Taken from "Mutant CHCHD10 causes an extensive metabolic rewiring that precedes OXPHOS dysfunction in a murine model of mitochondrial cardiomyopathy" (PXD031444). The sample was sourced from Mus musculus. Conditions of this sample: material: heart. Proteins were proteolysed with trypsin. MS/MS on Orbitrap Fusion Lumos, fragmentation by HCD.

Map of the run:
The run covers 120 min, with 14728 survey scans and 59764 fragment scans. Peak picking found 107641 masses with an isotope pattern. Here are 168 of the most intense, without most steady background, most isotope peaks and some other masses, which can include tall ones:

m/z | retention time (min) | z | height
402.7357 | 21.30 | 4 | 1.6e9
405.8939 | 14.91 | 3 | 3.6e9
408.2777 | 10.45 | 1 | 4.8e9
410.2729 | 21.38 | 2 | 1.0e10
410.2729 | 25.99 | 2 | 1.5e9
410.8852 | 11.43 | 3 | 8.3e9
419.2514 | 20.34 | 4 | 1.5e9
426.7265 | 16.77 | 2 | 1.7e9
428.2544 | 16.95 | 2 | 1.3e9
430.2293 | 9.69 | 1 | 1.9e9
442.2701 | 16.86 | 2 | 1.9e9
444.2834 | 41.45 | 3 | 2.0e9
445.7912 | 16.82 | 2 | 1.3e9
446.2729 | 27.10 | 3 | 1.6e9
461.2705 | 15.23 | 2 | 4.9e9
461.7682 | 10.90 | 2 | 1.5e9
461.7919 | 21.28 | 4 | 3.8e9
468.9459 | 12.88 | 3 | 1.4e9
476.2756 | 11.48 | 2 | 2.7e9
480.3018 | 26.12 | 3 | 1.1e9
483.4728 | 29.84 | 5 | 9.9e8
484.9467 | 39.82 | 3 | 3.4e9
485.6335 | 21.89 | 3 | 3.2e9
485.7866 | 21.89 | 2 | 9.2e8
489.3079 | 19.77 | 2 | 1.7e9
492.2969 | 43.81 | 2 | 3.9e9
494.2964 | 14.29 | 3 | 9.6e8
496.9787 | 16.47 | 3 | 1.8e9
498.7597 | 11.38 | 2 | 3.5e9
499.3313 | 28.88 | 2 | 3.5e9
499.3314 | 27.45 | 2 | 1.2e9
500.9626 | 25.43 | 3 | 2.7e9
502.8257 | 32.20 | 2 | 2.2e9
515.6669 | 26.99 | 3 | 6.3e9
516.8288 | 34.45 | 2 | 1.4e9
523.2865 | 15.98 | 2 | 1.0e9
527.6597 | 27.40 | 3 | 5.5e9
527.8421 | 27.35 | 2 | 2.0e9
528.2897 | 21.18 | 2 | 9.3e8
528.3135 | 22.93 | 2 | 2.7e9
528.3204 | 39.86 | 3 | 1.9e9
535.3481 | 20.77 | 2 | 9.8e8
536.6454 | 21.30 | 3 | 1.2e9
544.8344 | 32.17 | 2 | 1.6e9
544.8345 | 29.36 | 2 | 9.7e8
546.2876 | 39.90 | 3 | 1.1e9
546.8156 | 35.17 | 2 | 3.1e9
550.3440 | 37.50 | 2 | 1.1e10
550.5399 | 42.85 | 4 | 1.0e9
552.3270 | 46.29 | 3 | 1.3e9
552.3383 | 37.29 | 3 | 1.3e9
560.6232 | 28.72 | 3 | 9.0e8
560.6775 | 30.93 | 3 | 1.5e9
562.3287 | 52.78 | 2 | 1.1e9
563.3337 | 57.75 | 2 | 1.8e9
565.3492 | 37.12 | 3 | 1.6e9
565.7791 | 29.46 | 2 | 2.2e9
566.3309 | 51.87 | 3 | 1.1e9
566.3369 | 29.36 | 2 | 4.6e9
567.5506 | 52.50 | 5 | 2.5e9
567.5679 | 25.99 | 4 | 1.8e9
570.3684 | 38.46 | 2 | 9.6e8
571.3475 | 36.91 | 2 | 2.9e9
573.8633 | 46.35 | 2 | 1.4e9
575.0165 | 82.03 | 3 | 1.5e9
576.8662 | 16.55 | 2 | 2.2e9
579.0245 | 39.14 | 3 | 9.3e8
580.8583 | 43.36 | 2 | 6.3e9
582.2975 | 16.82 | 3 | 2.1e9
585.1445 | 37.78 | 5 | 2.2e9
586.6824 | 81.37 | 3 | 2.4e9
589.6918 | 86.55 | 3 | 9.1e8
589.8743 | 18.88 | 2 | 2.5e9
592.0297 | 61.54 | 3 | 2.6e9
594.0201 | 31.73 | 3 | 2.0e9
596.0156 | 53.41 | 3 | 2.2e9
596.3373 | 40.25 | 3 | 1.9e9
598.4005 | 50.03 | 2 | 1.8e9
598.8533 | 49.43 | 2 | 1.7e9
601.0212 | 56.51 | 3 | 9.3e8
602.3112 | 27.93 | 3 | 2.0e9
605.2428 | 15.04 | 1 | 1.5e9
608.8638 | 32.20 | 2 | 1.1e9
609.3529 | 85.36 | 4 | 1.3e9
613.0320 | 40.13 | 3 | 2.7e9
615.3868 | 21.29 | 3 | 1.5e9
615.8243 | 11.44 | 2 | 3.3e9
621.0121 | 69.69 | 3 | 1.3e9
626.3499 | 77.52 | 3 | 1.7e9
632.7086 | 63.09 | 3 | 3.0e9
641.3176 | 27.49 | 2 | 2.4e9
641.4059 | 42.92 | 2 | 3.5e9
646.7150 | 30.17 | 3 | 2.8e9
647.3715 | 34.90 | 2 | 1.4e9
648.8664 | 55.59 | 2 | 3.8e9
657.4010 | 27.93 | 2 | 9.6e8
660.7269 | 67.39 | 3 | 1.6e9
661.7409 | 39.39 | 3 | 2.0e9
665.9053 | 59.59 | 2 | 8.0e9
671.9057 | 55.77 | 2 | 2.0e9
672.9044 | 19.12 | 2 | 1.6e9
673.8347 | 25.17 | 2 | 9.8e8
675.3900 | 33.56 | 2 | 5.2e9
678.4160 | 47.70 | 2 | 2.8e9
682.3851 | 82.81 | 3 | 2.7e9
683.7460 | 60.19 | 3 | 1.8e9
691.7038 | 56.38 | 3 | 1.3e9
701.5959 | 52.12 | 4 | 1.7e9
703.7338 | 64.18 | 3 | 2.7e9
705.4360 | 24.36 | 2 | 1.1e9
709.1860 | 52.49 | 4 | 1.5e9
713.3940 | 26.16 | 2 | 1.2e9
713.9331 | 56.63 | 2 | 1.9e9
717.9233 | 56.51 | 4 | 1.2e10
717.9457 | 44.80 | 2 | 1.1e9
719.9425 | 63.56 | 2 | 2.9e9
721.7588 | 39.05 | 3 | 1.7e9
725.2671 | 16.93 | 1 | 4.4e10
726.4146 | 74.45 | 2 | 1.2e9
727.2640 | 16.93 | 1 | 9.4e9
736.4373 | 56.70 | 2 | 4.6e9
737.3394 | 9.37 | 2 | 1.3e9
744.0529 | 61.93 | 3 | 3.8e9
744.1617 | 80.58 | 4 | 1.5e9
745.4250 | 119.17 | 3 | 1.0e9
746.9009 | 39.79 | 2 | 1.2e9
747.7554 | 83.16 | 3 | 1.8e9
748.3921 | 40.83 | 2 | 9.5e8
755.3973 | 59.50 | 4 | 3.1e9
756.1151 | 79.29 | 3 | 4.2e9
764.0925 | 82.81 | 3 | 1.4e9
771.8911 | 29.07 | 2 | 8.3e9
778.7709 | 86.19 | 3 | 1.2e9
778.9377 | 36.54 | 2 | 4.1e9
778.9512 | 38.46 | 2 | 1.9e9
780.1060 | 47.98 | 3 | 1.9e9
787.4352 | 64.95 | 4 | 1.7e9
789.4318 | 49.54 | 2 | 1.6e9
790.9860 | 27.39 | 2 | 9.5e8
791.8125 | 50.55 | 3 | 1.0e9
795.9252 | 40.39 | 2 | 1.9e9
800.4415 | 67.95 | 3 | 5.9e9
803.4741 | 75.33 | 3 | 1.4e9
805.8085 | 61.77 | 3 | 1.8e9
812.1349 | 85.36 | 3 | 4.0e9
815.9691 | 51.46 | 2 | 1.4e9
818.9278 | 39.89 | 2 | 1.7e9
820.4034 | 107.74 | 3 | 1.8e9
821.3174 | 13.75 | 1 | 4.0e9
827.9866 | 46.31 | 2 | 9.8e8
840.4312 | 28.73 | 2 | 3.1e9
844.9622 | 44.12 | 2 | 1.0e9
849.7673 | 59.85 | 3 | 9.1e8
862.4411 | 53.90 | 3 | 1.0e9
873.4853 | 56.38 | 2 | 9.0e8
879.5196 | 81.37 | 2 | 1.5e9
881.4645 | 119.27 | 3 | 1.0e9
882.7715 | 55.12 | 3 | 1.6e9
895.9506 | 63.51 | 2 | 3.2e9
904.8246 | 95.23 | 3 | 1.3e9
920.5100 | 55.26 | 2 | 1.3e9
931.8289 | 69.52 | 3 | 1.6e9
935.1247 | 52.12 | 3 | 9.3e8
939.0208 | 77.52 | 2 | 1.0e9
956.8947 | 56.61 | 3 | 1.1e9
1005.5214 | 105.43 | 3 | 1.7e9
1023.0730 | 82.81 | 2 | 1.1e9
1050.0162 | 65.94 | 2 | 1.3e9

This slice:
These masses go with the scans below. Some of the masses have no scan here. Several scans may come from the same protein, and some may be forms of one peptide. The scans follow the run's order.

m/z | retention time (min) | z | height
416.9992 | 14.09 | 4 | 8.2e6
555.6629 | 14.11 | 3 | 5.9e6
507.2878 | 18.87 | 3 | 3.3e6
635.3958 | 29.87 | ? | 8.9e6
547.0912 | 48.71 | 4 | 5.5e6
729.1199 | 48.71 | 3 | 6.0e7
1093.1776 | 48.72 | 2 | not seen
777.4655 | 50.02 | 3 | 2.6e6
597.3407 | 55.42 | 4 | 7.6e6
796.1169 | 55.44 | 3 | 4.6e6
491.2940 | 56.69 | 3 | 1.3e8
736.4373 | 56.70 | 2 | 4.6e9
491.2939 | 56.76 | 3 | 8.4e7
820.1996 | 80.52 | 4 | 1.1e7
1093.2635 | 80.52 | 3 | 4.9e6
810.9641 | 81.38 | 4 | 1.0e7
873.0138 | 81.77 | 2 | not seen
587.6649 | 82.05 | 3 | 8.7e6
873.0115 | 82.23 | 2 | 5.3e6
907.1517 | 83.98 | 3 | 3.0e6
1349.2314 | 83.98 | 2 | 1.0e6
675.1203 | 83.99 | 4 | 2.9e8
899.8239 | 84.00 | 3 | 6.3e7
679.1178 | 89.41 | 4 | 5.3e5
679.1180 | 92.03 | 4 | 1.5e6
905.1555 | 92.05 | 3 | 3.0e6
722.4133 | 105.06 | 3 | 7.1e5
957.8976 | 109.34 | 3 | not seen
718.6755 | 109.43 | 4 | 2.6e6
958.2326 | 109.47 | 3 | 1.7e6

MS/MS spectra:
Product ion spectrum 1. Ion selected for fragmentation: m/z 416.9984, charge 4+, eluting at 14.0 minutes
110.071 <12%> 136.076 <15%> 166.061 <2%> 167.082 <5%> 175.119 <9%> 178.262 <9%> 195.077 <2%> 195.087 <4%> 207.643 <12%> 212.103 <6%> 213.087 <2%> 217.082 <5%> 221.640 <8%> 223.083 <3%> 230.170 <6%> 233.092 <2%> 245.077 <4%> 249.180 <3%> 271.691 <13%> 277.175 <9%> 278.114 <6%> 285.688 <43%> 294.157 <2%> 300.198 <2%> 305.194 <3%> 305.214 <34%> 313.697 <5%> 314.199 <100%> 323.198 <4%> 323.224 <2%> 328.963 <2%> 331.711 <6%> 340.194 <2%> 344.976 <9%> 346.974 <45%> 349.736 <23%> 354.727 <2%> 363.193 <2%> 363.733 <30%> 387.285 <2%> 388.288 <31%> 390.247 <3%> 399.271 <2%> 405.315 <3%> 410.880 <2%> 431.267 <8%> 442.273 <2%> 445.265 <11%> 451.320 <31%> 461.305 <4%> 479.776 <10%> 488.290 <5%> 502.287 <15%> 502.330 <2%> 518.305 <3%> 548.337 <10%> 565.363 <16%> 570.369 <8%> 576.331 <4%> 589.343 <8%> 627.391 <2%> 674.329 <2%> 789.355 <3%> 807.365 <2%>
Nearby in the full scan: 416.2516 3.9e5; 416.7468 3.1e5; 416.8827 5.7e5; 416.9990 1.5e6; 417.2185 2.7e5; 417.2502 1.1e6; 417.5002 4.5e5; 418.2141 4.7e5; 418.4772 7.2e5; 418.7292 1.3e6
Shortlist:
  (tmtpro)-KHGVYNPNK(tmtpro) 0.70
  K(tmtpro)HGVYNPNK(tmtpro) 0.20
The peaks do not settle the modification site.
Matched peaks for the first candidate: [(451.320, "y1"), (565.363, "y2"), (331.711, "y3++"), (570.369, "b2"), (285.688, "b2++"), (627.391, "b3"), (314.199, "b3++"), (363.733, "b4++"), (445.265, "b5++"), (502.287, "b6++"), (548.337, "y2-NH3"), (323.198, "y3-NH3++"), (277.175, "b2-NH3++"), (305.194, "b3-H2O++"), (354.727, "b4-H2O++"), (405.315, "a1"), (195.087, "int. HG"), (212.103, "int. NP"), (278.114, "int. YN"), (294.157, "int. HGV"), (110.071, "immonium H"), (136.076, "immonium Y"), (305.214, "intact tag")]

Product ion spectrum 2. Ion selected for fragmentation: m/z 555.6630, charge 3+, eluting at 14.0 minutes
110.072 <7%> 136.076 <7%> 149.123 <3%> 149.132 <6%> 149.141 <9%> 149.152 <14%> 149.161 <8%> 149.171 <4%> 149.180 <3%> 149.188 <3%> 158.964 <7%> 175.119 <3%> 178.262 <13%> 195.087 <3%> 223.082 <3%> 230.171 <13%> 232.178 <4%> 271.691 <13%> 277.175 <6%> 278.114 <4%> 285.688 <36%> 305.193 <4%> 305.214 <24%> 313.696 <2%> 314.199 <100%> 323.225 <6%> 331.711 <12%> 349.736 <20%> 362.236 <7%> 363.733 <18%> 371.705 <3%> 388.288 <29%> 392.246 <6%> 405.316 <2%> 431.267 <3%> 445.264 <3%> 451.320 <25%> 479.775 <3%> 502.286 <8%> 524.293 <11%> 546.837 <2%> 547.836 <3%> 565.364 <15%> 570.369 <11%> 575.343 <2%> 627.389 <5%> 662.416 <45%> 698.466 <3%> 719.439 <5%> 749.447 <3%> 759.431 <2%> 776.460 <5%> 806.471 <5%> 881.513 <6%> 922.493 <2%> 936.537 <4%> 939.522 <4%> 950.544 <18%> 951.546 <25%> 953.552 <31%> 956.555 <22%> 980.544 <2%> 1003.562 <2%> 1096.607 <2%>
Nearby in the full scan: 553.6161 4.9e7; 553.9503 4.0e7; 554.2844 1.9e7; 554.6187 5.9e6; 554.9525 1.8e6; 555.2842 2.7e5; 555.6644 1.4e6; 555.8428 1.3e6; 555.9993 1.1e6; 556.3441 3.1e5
Shortlist:
  (tmtpro)-KHGVYNPNK(tmtpro) 0.75
  K(tmtpro)HGVYNPNK(tmtpro) 0.20
The peaks do not settle the modification site.
Matched peaks for the first candidate: [(451.320, "y1"), (565.364, "y2"), (662.416, "y3"), (331.711, "y3++"), (776.460, "y4"), (939.522, "y5"), (570.369, "b2"), (285.688, "b2++"), (627.389, "b3"), (314.199, "b3++"), (363.733, "b4++"), (445.264, "b5++"), (1003.562, "b6"), (502.286, "b6++"), (759.431, "y4-NH3"), (922.493, "y5-NH3"), (277.175, "b2-NH3++"), (305.193, "b3-H2O++"), (405.316, "a1"), (195.087, "int. HG"), (278.114, "int. YN"), (110.072, "immonium H"), (136.076, "immonium Y"), (305.214, "intact tag")]

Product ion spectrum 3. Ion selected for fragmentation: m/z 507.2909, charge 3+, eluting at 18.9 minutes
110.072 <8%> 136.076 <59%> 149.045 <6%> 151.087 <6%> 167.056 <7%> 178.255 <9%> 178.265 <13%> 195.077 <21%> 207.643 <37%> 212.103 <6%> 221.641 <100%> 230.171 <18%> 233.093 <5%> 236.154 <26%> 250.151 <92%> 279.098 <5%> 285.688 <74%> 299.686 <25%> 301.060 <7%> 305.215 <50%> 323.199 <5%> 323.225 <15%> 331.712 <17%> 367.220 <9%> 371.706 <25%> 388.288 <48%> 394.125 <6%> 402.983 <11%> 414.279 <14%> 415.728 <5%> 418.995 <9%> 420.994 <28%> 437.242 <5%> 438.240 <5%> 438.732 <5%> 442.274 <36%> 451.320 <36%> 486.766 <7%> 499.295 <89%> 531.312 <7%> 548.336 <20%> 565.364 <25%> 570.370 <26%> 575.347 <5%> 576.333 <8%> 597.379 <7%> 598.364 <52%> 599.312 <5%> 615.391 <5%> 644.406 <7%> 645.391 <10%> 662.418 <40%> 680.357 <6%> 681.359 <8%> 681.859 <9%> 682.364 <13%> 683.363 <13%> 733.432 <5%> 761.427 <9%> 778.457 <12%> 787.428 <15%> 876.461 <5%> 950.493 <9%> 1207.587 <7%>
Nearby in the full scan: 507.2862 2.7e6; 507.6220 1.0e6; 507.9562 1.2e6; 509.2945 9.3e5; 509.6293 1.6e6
Shortlist:
  (tmtpro)-HGVYN(-nh3)PNK(tmtpro) 0.75
Matched peaks: [(451.320, "y1"), (565.364, "y2"), (662.418, "y3"), (331.712, "y3++"), (442.274, "b1"), (221.641, "b1++"), (499.295, "b2"), (250.151, "b2++"), (598.364, "b3"), (299.686, "b3++"), (761.427, "b4"), (548.336, "y2-NH3"), (644.406, "y3-H2O"), (645.391, "y3-NH3"), (323.199, "y3-NH3++"), (371.706, "y4-NH3++"), (414.279, "a1"), (570.370, "a3"), (733.432, "a4"), (195.077, "int. N(-nh3)P"), (212.103, "int. PN"), (110.072, "immonium H"), (136.076, "immonium Y"), (305.215, "intact tag")]

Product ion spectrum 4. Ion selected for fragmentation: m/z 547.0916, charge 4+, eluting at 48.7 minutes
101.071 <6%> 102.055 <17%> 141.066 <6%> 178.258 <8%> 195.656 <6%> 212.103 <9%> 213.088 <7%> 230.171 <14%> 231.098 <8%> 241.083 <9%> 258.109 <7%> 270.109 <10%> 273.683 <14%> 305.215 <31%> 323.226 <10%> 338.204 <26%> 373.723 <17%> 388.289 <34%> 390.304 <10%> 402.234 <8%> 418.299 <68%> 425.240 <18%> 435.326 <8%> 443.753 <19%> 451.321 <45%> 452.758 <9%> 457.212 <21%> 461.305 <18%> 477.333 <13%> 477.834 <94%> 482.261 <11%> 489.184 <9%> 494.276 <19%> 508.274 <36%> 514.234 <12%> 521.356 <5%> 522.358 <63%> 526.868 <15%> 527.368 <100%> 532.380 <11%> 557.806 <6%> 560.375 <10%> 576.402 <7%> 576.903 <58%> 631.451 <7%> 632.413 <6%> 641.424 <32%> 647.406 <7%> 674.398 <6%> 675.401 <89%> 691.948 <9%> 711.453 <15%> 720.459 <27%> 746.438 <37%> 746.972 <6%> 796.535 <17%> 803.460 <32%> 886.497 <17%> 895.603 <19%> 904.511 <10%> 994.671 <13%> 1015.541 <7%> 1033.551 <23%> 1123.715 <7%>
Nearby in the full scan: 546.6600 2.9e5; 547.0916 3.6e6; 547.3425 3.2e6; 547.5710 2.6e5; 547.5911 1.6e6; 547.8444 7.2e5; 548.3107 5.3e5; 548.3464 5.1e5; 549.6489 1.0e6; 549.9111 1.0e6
Shortlist:
  (tmtpro)-IQEAGTEVVK(tmtpro)AK(tmtpro) 0.99
Matched peaks: [(451.321, "y1"), (522.358, "y2"), (477.834, "y3++"), (527.368, "y4++"), (576.903, "y5++"), (641.424, "y6++"), (691.948, "y7++"), (720.459, "y8++"), (418.299, "b1"), (675.401, "b3"), (746.438, "b4"), (803.460, "b5"), (904.511, "b6"), (1033.551, "b7"), (632.413, "y6-H2O++"), (711.453, "y8-H2O++"), (746.972, "y9-H2O++"), (886.497, "b6-H2O"), (1015.541, "b7-H2O"), (390.304, "a1"), (647.406, "a3"), (213.088, "int. TE-H2O"), (231.098, "int. TE"), (258.109, "int. QE"), (532.380, "int. VK(tmtpro)"), (631.451, "int. VVK(tmtpro)"), (101.071, "immonium Q"), (102.055, "immonium E"), (305.215, "intact tag")]

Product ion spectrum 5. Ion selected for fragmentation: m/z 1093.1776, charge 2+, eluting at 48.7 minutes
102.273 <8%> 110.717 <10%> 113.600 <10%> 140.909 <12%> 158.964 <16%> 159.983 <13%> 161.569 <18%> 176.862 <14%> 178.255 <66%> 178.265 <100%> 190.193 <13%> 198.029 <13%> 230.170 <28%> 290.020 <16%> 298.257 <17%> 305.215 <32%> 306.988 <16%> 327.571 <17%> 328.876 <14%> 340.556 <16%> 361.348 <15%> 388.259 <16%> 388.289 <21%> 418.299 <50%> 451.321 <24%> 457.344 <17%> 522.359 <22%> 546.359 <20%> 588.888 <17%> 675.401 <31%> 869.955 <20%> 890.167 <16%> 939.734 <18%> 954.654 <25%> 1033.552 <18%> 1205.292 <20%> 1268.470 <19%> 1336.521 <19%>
The same neutral mass as scan 4, at another charge and at about the same time. Recurring here: scan 4's b1, b3, b7, y1 and y2.
Shortlist:
  (tmtpro)-IQEAGTEVVK(tmtpro)AK(tmtpro) 0.99
Matched peaks: [(451.321, "y1"), (522.359, "y2"), (954.654, "y3"), (418.299, "b1"), (546.359, "b2"), (675.401, "b3"), (1033.552, "b7"), (305.215, "intact tag")]

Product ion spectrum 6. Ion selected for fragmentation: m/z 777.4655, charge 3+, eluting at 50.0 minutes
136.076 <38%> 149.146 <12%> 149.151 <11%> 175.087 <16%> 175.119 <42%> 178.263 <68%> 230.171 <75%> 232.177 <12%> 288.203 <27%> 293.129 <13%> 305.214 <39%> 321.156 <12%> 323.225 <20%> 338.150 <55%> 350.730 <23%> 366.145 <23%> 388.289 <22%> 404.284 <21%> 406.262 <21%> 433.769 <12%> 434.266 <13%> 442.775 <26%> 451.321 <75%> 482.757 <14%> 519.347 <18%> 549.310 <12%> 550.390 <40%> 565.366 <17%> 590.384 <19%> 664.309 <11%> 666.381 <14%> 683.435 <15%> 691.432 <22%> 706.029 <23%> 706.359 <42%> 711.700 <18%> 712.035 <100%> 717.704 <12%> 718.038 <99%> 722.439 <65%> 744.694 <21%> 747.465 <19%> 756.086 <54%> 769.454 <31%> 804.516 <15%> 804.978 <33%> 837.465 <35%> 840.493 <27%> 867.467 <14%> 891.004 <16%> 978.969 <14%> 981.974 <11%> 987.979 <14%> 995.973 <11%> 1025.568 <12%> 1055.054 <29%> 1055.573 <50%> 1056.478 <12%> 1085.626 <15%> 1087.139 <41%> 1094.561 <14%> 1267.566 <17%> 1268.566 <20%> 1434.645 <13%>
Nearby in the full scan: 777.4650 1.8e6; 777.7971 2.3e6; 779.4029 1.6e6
Shortlist:
  (tmtpro)-TLATIK(tmtpro)EQN(deam)GDVK(tmtpro) 0.99
Matched peaks: [(451.321, "y1"), (550.390, "y2"), (722.439, "y4"), (837.465, "y5"), (1094.561, "y7"), (406.262, "b1"), (519.347, "b2"), (590.384, "b3"), (691.432, "b4"), (804.516, "b5"), (683.435, "b7++"), (747.465, "b8++"), (804.978, "b9++"), (891.004, "b11++"), (305.214, "intact tag")]

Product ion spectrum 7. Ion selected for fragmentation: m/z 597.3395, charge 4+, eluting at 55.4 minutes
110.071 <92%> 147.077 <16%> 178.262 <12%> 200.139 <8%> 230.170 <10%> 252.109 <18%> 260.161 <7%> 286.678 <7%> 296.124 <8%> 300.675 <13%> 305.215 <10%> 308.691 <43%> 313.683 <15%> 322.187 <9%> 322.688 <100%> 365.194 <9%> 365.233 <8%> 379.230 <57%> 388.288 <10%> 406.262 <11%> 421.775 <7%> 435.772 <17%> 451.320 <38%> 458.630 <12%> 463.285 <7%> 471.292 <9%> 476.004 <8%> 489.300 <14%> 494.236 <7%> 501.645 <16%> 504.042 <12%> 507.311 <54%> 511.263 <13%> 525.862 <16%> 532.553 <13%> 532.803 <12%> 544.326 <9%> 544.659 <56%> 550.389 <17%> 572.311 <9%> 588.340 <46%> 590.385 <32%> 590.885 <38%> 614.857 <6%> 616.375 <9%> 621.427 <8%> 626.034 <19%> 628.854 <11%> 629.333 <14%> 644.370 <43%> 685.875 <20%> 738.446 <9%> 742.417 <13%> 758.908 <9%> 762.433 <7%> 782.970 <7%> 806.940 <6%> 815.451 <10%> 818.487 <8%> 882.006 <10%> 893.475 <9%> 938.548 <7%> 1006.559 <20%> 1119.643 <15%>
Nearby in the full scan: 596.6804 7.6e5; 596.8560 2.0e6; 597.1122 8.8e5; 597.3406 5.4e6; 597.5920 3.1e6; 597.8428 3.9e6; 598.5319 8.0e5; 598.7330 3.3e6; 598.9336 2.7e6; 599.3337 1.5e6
Shortlist:
  (tmtpro)-TTHLIAK(tmtpro)EEMIHNLQ 0.99
Matched peaks: [(147.077, "y1"), (260.161, "y2"), (511.263, "y4"), (758.908, "y10++"), (815.451, "y11++"), (406.262, "b1"), (507.311, "b2"), (644.370, "b3"), (322.688, "b3++"), (379.230, "b4++"), (435.772, "b5++"), (471.292, "b6++"), (458.630, "b7+++"), (501.645, "b8+++"), (544.659, "b9+++"), (882.006, "b10++"), (588.340, "b10+++"), (938.548, "b11++"), (626.034, "b11+++"), (494.236, "y4-NH3"), (806.940, "y11-NH3++"), (489.300, "b2-H2O"), (313.683, "b3-H2O++"), (616.375, "a3"), (252.109, "int. HN"), (365.194, "int. IHN"), (762.433, "int. AK(tmtpro)EE"), (110.071, "immonium H"), (305.215, "intact tag")]

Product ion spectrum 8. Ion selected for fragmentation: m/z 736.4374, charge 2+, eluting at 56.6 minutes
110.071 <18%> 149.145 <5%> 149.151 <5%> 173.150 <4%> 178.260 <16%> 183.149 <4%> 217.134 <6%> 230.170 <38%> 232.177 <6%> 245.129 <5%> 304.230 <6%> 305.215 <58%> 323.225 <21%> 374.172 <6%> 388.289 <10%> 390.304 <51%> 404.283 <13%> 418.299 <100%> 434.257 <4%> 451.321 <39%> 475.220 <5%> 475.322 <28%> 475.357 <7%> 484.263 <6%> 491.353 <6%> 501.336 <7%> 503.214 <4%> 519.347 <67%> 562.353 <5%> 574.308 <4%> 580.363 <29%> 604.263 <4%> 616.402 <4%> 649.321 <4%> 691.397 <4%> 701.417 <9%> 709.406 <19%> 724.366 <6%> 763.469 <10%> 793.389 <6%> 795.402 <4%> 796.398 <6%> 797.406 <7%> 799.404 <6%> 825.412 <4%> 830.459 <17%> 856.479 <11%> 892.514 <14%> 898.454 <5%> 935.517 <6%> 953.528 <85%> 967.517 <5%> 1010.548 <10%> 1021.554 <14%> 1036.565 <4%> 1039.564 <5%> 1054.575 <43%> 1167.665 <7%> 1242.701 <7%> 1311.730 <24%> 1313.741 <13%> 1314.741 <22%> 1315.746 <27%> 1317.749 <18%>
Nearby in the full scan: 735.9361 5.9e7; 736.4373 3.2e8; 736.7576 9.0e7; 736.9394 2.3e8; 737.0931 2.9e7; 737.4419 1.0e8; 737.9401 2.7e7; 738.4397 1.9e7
Shortlist:
  (tmtpro)-ITPFEEK(tmtpro) 0.99
Matched peaks: [(451.321, "y1"), (580.363, "y2"), (709.406, "y3"), (856.479, "y4"), (953.528, "y5"), (1054.575, "y6"), (418.299, "b1"), (519.347, "b2"), (616.402, "b3"), (763.469, "b4"), (892.514, "b5"), (1021.554, "b6"), (562.353, "y2-H2O"), (691.397, "y3-H2O"), (935.517, "y5-H2O"), (1036.565, "y6-H2O"), (501.336, "b2-H2O"), (390.304, "a1"), (491.353, "a2"), (217.134, "int. PF-CO"), (245.129, "int. PF"), (374.172, "int. PFE"), (475.220, "int. TPFE"), (503.214, "int. PFEE"), (305.215, "intact tag")]

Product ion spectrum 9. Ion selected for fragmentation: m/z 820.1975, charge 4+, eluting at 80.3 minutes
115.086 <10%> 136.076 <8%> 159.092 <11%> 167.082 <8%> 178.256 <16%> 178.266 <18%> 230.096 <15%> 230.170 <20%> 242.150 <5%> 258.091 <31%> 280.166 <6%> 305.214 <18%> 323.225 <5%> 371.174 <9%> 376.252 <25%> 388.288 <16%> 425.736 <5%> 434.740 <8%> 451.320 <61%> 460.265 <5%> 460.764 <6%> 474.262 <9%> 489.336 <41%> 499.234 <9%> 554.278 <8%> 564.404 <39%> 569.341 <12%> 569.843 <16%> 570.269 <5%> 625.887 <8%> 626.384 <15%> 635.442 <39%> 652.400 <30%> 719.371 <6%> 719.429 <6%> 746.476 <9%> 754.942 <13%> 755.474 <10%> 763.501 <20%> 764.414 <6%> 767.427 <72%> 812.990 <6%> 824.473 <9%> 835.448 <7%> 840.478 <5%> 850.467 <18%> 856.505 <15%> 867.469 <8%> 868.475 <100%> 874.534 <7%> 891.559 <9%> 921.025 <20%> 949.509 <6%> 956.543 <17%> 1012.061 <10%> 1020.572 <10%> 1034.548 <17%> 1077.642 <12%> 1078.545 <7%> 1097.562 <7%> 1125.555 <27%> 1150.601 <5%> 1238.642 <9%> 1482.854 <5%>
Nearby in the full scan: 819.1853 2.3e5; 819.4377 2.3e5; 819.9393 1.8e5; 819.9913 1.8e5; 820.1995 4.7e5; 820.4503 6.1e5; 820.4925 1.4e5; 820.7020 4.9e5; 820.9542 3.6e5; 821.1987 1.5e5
Shortlist:
  (tmtpro)-AIYDTPC(cam)IQAESDK(tmtpro)WQQALK(tmtpro) 0.99
Matched peaks: [(451.320, "y1"), (564.404, "y2"), (635.442, "y3"), (763.501, "y4"), (891.559, "y5"), (1077.642, "y6"), (755.474, "y7++"), (812.990, "y8++"), (856.505, "y9++"), (921.025, "y10++"), (956.543, "y11++"), (1020.572, "y12++"), (376.252, "b1"), (489.336, "b2"), (652.400, "b3"), (767.427, "b4"), (868.475, "b5"), (1125.555, "b7"), (1238.642, "b8"), (746.476, "y4-NH3"), (874.534, "y5-NH3"), (1012.061, "y12-NH3++"), (850.467, "b5-H2O"), (840.478, "a5"), (1097.562, "a7"), (230.096, "int. PC(cam)-CO"), (242.150, "int. IQ"), (258.091, "int. PC(cam)"), (371.174, "int. PC(cam)I"), (499.234, "int. PC(cam)IQ"), (570.269, "int. PC(cam)IQA"), (764.414, "int. ESDK(tmtpro)"), (136.076, "immonium Y"), (159.092, "immonium W"), (305.214, "intact tag")]

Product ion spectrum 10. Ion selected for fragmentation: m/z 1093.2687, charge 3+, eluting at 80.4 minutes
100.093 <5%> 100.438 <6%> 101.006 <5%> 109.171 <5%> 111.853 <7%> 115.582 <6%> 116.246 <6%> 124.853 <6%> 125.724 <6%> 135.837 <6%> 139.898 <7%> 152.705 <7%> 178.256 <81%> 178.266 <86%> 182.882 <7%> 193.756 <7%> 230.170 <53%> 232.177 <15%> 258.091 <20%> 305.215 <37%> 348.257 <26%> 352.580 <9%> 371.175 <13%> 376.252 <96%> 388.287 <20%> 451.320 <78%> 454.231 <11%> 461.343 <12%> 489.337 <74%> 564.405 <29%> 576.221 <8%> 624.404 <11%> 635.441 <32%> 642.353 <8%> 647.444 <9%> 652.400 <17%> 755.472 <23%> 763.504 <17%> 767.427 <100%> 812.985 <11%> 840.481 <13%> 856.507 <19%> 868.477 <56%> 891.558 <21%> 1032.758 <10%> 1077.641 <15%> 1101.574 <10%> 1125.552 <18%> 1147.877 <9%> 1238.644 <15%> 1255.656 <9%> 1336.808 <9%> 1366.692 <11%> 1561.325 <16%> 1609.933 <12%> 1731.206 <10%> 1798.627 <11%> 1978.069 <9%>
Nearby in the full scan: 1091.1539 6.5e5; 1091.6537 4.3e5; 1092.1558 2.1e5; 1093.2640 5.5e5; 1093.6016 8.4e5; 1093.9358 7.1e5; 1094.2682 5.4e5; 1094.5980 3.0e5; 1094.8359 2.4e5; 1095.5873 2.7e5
The same neutral mass as scan 9, in a different charge state and at about the same time. The peaks in common include that scan's y2, y3, y4, y5, y6, y7++, y8++ and y9++.
Shortlist:
  (tmtpro)-AIYDTPC(cam)IQAESDK(tmtpro)WQQALK(tmtpro) 0.99
Matched peaks: [(451.320, "y1"), (564.405, "y2"), (635.441, "y3"), (763.504, "y4"), (891.558, "y5"), (1077.641, "y6"), (755.472, "y7++"), (812.985, "y8++"), (856.507, "y9++"), (376.252, "b1"), (489.337, "b2"), (652.400, "b3"), (767.427, "b4"), (868.477, "b5"), (1125.552, "b7"), (1238.644, "b8"), (1366.692, "b9"), (348.257, "a1"), (461.343, "a2"), (624.404, "a3"), (840.481, "a5"), (258.091, "int. PC(cam)"), (371.175, "int. PC(cam)I"), (305.215, "intact tag")]

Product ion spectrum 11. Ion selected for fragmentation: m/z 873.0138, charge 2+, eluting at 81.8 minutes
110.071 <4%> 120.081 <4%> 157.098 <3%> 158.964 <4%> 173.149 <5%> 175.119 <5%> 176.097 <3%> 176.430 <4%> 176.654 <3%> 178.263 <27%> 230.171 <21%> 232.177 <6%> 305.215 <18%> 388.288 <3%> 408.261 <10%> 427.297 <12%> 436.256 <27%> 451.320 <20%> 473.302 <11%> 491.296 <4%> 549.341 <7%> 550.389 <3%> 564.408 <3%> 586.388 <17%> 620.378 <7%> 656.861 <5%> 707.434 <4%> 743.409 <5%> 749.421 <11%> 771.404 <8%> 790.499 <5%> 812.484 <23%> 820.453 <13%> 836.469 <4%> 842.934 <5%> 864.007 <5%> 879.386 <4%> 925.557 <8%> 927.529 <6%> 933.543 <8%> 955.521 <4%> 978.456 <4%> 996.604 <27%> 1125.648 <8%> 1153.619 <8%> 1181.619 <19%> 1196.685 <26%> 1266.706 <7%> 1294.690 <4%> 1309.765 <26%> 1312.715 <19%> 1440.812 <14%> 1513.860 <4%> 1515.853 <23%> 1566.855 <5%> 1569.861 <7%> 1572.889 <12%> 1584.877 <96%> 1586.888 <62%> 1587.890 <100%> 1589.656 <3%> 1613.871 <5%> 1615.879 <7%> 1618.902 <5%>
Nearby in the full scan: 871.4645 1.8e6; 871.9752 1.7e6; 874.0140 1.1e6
Shortlist:
  (tmtpro)-MIAEAIPELK(tmtpro) with a sodium ion in place of a proton (+21.982 Da); the site is not settled 0.90
Matched peaks: [(451.320, "y1"), (564.408, "y2"), (812.484, "y4"), (996.604, "y6"), (1125.648, "y7"), (1196.685, "y8"), (1309.765, "y9"), (436.256, "b1"), (549.341, "b2"), (620.378, "b3"), (749.421, "b4"), (820.453, "b5"), (933.543, "b6"), (1181.619, "b8"), (408.261, "a1"), (1153.619, "a8"), (864.007, "p-H2O++"), (305.215, "intact tag")]

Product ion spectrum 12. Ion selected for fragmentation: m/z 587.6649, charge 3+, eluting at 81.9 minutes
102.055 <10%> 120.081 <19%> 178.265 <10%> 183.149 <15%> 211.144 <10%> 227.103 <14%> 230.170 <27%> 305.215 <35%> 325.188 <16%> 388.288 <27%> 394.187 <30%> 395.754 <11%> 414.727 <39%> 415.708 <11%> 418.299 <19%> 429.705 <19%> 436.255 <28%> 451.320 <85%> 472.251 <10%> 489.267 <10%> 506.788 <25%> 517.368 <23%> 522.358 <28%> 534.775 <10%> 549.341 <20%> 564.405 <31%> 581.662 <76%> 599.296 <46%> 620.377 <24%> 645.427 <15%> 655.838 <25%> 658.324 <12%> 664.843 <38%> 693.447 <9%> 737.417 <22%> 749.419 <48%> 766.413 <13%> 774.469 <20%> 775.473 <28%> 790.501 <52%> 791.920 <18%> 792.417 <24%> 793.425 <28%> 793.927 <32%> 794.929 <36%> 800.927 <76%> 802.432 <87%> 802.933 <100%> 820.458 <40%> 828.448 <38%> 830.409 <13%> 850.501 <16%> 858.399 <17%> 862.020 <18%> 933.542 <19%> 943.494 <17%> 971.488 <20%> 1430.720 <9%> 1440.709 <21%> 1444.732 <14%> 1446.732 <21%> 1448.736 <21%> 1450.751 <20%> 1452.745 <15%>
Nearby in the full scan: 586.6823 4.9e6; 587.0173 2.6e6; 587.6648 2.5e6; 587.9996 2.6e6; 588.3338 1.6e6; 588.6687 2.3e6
Shortlist: none found

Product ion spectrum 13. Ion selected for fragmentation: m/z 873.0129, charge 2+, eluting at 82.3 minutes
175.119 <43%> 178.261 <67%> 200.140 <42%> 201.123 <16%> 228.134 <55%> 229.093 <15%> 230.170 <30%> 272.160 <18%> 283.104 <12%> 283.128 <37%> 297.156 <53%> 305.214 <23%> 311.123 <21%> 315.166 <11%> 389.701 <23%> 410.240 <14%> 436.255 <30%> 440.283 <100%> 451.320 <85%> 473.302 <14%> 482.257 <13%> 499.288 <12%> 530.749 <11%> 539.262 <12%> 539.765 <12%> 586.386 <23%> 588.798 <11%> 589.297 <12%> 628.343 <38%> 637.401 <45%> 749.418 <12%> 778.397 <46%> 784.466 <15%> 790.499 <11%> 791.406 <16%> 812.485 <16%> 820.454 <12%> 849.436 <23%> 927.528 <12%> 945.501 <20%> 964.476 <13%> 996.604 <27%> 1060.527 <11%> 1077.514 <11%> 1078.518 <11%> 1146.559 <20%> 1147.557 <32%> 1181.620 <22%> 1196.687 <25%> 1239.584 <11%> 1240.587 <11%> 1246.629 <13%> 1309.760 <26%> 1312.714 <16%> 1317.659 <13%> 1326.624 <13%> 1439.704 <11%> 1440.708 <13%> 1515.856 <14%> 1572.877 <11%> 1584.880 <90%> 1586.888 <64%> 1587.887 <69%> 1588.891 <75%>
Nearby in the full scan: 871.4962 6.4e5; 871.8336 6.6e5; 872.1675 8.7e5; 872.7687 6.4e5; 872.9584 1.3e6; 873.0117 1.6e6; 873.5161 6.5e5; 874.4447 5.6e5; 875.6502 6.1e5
Same precursor as scan 11. Recurring here: scan 11's b4, b5, b8, y1, y4, y6, y8 and y9.
Shortlist:
  (tmtpro)-MIAEAIPELK(tmtpro) and a sodium ion in place of a proton (+21.982 Da), position not fixed by the fragments 0.90
Matched peaks: [(451.320, "y1"), (812.485, "y4"), (996.604, "y6"), (1196.687, "y8"), (1309.760, "y9"), (436.255, "b1"), (749.418, "b4"), (820.454, "b5"), (1181.620, "b8"), (305.214, "intact tag")]

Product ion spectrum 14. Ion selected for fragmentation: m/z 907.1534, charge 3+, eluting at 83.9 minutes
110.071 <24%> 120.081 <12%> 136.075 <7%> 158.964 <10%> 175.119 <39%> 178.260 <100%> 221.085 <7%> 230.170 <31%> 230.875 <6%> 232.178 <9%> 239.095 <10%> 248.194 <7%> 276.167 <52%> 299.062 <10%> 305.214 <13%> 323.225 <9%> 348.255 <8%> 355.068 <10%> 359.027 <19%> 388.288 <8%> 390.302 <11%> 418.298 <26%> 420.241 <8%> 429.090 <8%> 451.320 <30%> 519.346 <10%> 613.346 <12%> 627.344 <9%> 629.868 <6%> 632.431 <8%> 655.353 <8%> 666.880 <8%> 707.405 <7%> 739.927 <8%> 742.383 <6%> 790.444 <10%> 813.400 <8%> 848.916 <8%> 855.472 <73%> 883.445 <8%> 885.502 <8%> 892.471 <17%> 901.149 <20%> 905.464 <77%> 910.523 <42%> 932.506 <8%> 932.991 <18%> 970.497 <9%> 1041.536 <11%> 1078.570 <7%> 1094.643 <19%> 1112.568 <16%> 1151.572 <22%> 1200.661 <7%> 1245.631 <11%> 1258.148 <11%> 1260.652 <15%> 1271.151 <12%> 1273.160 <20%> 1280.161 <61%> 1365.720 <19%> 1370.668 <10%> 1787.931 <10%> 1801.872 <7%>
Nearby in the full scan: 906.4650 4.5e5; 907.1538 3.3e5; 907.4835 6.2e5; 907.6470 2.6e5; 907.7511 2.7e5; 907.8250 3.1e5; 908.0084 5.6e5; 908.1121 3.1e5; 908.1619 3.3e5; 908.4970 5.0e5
Shortlist: unassigned

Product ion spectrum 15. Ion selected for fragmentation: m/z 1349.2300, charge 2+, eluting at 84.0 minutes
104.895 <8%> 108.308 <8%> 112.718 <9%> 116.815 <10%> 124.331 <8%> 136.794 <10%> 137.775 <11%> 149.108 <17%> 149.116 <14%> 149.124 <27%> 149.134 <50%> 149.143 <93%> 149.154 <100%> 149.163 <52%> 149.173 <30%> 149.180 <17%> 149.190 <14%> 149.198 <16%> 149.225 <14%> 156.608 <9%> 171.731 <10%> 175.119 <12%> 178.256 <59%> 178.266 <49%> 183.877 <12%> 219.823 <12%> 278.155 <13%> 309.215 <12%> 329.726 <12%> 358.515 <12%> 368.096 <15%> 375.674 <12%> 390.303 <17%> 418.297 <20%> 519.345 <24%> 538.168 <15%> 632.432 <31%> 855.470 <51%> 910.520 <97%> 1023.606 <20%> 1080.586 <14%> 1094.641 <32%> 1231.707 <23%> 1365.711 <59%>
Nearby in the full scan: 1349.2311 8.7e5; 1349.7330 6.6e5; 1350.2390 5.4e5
Shortlist:
  (tmtpro)-LTLYDIAHTPGVAADLSHIETR 0.90
Matched peaks: [(175.119, "y1"), (855.470, "y7"), (1365.711, "y13"), (418.297, "b1"), (519.345, "b2"), (632.432, "b3"), (910.520, "b5"), (1023.606, "b6"), (1094.641, "b7"), (1231.707, "b8"), (390.303, "a1")]

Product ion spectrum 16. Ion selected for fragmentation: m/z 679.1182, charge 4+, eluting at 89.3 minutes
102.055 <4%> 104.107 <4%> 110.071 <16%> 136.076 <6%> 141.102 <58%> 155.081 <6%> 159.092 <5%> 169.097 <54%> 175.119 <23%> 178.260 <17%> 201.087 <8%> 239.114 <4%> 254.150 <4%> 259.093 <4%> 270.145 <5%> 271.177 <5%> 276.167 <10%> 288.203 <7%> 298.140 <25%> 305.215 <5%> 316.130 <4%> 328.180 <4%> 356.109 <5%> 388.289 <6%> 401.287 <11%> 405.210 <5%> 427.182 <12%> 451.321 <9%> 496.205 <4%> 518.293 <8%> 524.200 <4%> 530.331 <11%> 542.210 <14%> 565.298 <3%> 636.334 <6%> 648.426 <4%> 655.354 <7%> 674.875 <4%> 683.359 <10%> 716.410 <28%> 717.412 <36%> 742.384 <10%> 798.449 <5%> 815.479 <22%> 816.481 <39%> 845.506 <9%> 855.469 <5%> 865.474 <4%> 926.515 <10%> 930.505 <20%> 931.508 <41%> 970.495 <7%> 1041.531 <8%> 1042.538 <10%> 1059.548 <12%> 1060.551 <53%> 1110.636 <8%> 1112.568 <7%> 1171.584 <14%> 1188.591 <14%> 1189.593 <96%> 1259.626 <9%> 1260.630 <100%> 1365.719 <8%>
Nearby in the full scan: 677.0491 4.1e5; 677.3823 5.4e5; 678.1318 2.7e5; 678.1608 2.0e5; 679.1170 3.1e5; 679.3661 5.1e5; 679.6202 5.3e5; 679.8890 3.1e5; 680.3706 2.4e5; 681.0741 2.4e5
Shortlist: no peptide assigned

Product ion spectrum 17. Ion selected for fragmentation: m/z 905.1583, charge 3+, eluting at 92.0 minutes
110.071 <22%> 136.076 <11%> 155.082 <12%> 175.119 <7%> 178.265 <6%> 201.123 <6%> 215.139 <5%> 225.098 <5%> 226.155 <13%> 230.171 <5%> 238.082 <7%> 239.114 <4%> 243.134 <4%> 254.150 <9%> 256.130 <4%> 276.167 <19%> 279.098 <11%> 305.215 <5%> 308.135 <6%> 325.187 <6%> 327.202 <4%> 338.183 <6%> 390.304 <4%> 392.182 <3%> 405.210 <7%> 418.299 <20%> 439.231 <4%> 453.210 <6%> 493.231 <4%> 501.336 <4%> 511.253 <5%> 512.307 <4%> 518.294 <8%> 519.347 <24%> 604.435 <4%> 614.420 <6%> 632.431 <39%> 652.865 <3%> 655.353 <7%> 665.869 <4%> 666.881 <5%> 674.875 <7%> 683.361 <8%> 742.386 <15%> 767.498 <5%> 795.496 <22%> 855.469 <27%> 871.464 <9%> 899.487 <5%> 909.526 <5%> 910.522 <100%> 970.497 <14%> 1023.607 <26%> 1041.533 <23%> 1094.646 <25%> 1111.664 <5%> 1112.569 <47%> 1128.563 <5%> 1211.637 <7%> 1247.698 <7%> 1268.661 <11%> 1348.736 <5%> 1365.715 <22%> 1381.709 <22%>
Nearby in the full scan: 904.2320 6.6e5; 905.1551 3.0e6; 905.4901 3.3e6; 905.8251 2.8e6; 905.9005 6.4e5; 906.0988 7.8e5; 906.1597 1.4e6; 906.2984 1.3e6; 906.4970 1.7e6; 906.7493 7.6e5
Compared with scan 15, the neutral mass is about 16.01 Da heavier. The peaks in common include that scan's b2, b3, b5, b6, b7, y1, y7 and y13. Moved by the same mass: that scan's b8 to 1247.698.
Shortlist:
  (tmtpro)-LTLYDIAH(ox)TPGVAADLSHIETR 0.90
Matched peaks: [(175.119, "y1"), (276.167, "y2"), (405.210, "y3"), (518.294, "y4"), (655.353, "y5"), (742.386, "y6"), (855.469, "y7"), (970.497, "y8"), (1041.533, "y9"), (1112.569, "y10"), (1211.637, "y11"), (1268.661, "y12"), (1365.715, "y13"), (683.361, "y13++"), (418.299, "b1"), (519.347, "b2"), (632.431, "b3"), (795.496, "b4"), (910.522, "b5"), (1023.607, "b6"), (1094.646, "b7"), (1247.698, "b8"), (1348.736, "b9"), (674.875, "b9++"), (501.336, "b2-H2O"), (614.420, "b3-H2O"), (665.869, "b9-H2O++"), (390.304, "a1"), (604.435, "a3"), (767.498, "a4"), (899.487, "p-NH3+++"), (155.082, "int. PG"), (201.123, "int. LS"), (215.139, "int. TL"), (225.098, "int. AH(ox)"), (243.134, "int. IE"), (254.150, "int. PGV"), (256.130, "int. TPG"), (279.098, "int. YD"), (325.187, "int. PGVA"), (338.183, "int. IAH(ox)"), (392.182, "int. LYD"), (439.231, "int. IAH(ox)T"), (453.210, "int. DIAH(ox)"), (493.231, "int. TLYD"), (511.253, "int. PGVAAD"), (110.071, "immonium H"), (136.076, "immonium Y"), (305.215, "intact tag")]

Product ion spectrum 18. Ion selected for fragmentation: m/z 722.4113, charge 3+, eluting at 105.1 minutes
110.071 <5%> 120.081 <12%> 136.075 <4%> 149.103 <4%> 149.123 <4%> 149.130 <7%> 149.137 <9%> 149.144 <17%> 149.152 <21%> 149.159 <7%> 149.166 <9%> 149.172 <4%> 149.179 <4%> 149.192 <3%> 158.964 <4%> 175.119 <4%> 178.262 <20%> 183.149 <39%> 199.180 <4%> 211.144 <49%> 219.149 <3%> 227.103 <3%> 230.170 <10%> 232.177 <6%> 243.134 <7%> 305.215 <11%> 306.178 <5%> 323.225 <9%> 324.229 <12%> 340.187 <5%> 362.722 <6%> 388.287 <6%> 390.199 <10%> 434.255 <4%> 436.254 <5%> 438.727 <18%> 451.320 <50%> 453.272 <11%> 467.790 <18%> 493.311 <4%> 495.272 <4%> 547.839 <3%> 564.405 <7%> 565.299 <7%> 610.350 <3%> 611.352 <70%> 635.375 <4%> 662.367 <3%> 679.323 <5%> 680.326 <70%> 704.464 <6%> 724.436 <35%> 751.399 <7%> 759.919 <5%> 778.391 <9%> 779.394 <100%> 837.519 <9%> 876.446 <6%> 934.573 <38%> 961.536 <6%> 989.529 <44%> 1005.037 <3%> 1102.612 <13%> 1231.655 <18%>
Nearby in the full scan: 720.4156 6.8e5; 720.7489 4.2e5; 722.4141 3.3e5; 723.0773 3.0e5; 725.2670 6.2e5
Shortlist:
  (tmtpro)-MEDVPLLEPLIC(cam)K(tmtpro) 0.99
Matched peaks: [(451.320, "y1"), (611.352, "y2"), (306.178, "y2++"), (724.436, "y3"), (362.722, "y3++"), (837.519, "y4"), (934.573, "y5"), (467.790, "y5++"), (436.254, "b1"), (565.299, "b2"), (680.326, "b3"), (779.394, "b4"), (876.446, "b5"), (989.529, "b6"), (1102.612, "b7"), (1231.655, "b8"), (751.399, "a4"), (961.536, "a6"), (183.149, "int. PL-CO"), (211.144, "int. PL"), (227.103, "int. EP"), (243.134, "int. LE"), (324.229, "int. PLL"), (340.187, "int. LEP"), (453.272, "int. PLLE"), (305.215, "intact tag")]

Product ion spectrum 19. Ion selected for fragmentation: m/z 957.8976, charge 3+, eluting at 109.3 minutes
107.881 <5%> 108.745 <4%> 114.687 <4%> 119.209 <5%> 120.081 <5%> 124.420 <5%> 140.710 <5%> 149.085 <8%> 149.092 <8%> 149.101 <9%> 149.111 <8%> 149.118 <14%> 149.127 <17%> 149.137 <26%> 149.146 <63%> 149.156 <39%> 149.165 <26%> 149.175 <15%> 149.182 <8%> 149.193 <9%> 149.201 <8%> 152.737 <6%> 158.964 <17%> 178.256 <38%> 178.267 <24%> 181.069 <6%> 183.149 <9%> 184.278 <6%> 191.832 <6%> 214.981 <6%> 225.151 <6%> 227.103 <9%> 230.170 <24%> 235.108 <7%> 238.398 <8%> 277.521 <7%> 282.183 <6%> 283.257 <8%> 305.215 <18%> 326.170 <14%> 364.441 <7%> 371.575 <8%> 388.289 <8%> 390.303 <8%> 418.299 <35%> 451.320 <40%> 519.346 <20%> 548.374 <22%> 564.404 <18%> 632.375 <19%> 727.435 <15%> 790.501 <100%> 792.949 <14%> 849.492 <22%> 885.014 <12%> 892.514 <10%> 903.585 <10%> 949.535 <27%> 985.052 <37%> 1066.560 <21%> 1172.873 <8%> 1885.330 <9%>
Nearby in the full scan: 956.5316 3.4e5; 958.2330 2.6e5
Against scan 8, the neutral mass is about 1399.81 Da heavier. Recurring here: scan 8's b1, b2, b5 and y1.
Shortlist:
  (tmtpro)-ITPFEEK(tmtpro)MIAEAIPELK(tmtpro) 0.99
Matched peaks: [(451.320, "y1"), (564.404, "y2"), (790.501, "y4"), (903.585, "y5"), (418.299, "b1"), (519.346, "b2"), (892.514, "b5"), (727.435, "b7++"), (792.949, "b8++"), (849.492, "b9++"), (885.014, "b10++"), (949.535, "b11++"), (985.052, "b12++"), (390.303, "a1"), (282.183, "int. AIP"), (1066.560, "int. PFEEK(tmtpro)M"), (120.081, "immonium F"), (305.215, "intact tag")]

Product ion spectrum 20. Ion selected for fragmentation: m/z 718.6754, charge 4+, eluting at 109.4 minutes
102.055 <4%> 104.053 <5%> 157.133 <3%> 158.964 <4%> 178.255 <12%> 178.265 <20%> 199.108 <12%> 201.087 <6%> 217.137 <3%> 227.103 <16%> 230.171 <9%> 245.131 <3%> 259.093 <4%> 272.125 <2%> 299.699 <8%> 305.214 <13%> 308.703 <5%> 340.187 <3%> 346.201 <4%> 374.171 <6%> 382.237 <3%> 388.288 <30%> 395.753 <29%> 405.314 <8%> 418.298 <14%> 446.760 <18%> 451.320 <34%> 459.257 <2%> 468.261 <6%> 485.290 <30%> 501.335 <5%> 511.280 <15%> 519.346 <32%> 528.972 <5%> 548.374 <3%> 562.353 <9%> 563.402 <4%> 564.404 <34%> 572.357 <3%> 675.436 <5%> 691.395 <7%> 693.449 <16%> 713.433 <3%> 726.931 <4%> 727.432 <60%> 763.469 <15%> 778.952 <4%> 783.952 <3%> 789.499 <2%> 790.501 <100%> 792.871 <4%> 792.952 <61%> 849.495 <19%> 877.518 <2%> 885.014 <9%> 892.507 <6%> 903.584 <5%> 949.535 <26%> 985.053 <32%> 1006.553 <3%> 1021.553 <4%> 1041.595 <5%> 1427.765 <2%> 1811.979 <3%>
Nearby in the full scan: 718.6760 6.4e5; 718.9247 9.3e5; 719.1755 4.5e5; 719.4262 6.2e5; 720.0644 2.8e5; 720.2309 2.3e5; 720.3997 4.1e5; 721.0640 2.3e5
Same neutral mass as scan 19, at another charge and at about the same time. Shared peaks include that scan's b9++, b10++, b11++, b12++, y1, y2, y4 and y5.
Shortlist:
  (tmtpro)-ITPFEEK(tmtpro)MIAEAIPELK(tmtpro) 0.99
Matched peaks: [(451.320, "y1"), (564.404, "y2"), (693.449, "y3"), (790.501, "y4"), (395.753, "y4++"), (903.584, "y5"), (418.298, "b1"), (519.346, "b2"), (763.469, "b4"), (892.507, "b5"), (1021.553, "b6"), (727.432, "b7++"), (792.952, "b8++"), (849.495, "b9++"), (885.014, "b10++"), (949.535, "b11++"), (985.053, "b12++"), (1041.595, "b13++"), (675.436, "y3-H2O"), (501.335, "b2-H2O"), (783.952, "b8-H2O++"), (199.108, "int. TP"), (201.087, "int. AE"), (217.137, "int. MI-CO"), (227.103, "int. PE"), (245.131, "int. MI"), (259.093, "int. EE"), (272.125, "int. AEA"), (340.187, "int. IPE"), (374.171, "int. PFE"), (562.353, "int. EK(tmtpro)"), (691.395, "int. EEK(tmtpro)"), (102.055, "immonium E"), (104.053, "immonium M"), (305.214, "intact tag")]

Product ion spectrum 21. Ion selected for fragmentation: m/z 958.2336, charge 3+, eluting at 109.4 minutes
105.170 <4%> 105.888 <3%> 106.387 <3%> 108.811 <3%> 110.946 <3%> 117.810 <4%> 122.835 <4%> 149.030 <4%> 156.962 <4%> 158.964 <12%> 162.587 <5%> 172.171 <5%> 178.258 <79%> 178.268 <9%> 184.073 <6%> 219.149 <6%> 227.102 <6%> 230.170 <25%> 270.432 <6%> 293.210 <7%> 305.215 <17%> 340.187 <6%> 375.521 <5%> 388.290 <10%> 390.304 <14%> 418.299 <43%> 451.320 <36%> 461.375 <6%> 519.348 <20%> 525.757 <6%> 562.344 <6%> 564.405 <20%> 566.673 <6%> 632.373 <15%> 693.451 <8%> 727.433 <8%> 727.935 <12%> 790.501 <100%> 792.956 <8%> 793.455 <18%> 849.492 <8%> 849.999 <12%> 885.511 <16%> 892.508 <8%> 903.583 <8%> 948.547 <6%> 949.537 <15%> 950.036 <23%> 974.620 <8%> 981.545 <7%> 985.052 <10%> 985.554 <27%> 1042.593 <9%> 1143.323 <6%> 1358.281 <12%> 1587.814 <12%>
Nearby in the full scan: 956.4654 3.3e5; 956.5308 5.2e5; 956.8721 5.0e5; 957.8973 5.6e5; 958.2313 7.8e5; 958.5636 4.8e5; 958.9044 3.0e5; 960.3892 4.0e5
Shortlist:
  (tmtpro)-ITPFEEK(tmtpro)MIAEAIPELK(tmtpro) as its M+1 isotope 0.99
Matched peaks: [(451.320, "y1"), (564.405, "y2"), (693.451, "y3"), (790.501, "y4"), (903.583, "y5"), (974.620, "y6"), (418.299, "b1"), (519.348, "b2"), (892.508, "b5"), (727.433, "b7++"), (792.956, "b8++"), (849.492, "b9++"), (949.537, "b11++"), (985.052, "b12++"), (390.304, "a1"), (227.102, "int. PE"), (340.187, "int. IPE"), (305.215, "intact tag"), (727.935, "b7++ M+1"), (793.455, "b8++ M+1"), (849.999, "b9++ M+1"), (950.036, "b11++ M+1"), (985.554, "b12++ M+1")]

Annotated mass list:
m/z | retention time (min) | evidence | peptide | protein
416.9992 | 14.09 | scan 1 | (tmtpro)-KHGVYNPNK(tmtpro) (site uncertain) | Mdh2
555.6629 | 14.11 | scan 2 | (tmtpro)-KHGVYNPNK(tmtpro) (site uncertain) | Mdh2
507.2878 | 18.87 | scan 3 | (tmtpro)-HGVYN(-nh3)PNK(tmtpro) (uncertain) | Mdh2, if the peptide is right
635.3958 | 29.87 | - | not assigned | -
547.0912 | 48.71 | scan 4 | (tmtpro)-IQEAGTEVVK(tmtpro)AK(tmtpro) | Mdh2
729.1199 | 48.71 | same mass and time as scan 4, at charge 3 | (tmtpro)-IQEAGTEVVK(tmtpro)AK(tmtpro) | Mdh2
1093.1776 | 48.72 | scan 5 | (tmtpro)-IQEAGTEVVK(tmtpro)AK(tmtpro) | Mdh2
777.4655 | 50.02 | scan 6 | (tmtpro)-TLATIK(tmtpro)EQN(deam)GDVK(tmtpro) | Psmd12
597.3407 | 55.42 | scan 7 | (tmtpro)-TTHLIAK(tmtpro)EEMIHNLQ | Psmd12
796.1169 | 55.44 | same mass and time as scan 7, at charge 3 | (tmtpro)-TTHLIAK(tmtpro)EEMIHNLQ | Psmd12
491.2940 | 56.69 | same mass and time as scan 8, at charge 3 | (tmtpro)-ITPFEEK(tmtpro) | Mdh2
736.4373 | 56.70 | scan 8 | (tmtpro)-ITPFEEK(tmtpro) | Mdh2
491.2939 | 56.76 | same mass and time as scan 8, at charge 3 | (tmtpro)-ITPFEEK(tmtpro) | Mdh2
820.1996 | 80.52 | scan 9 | (tmtpro)-AIYDTPC(cam)IQAESDK(tmtpro)WQQALK(tmtpro) | Psmd12
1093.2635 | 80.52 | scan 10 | (tmtpro)-AIYDTPC(cam)IQAESDK(tmtpro)WQQALK(tmtpro) | Psmd12
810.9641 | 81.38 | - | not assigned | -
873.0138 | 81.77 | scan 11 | (tmtpro)-MIAEAIPELK(tmtpro) + a sodium ion in place of a proton (+21.982 Da) (site open) | Mdh2
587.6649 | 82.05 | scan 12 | not assigned | -
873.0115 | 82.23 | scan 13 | (tmtpro)-MIAEAIPELK(tmtpro) + a sodium ion in place of a proton (+21.982 Da) (site open) | Mdh2
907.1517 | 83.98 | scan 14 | not assigned | -
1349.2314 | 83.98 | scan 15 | (tmtpro)-LTLYDIAHTPGVAADLSHIETR | Mdh2
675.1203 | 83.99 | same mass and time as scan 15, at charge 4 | (tmtpro)-LTLYDIAHTPGVAADLSHIETR | Mdh2
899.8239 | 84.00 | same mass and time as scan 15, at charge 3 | (tmtpro)-LTLYDIAHTPGVAADLSHIETR | Mdh2
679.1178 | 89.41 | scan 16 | not assigned | -
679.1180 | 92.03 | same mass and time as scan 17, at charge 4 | (tmtpro)-LTLYDIAH(ox)TPGVAADLSHIETR | Mdh2
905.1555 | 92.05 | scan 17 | (tmtpro)-LTLYDIAH(ox)TPGVAADLSHIETR | Mdh2
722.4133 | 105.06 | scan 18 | (tmtpro)-MEDVPLLEPLIC(cam)K(tmtpro) | Wdr20
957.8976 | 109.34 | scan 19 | (tmtpro)-ITPFEEK(tmtpro)MIAEAIPELK(tmtpro) | Mdh2
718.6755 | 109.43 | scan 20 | (tmtpro)-ITPFEEK(tmtpro)MIAEAIPELK(tmtpro) | Mdh2
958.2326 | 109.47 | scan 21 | (tmtpro)-ITPFEEK(tmtpro)MIAEAIPELK(tmtpro) as its M+1 isotope | Mdh2

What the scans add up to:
- Scans 1, 2, 4, 5, 8, 11, 13, 15, 17, 19, 20 and 21: 6 peptides of Malate dehydrogenase, mitochondrial (Mdh2, P08249). These scans cover residues 53-74, 157-165, 230-241 and 308-324 of its 338 residues. Scan 3 may belong here too.
- Scans 6, 7, 9 and 10: 3 peptides of 26S proteasome non-ATPase regulatory subunit 12 (Psmd12, Q9D8W5). These scans cover residues 148-160, 249-268 and 442-456 of its 456 residues.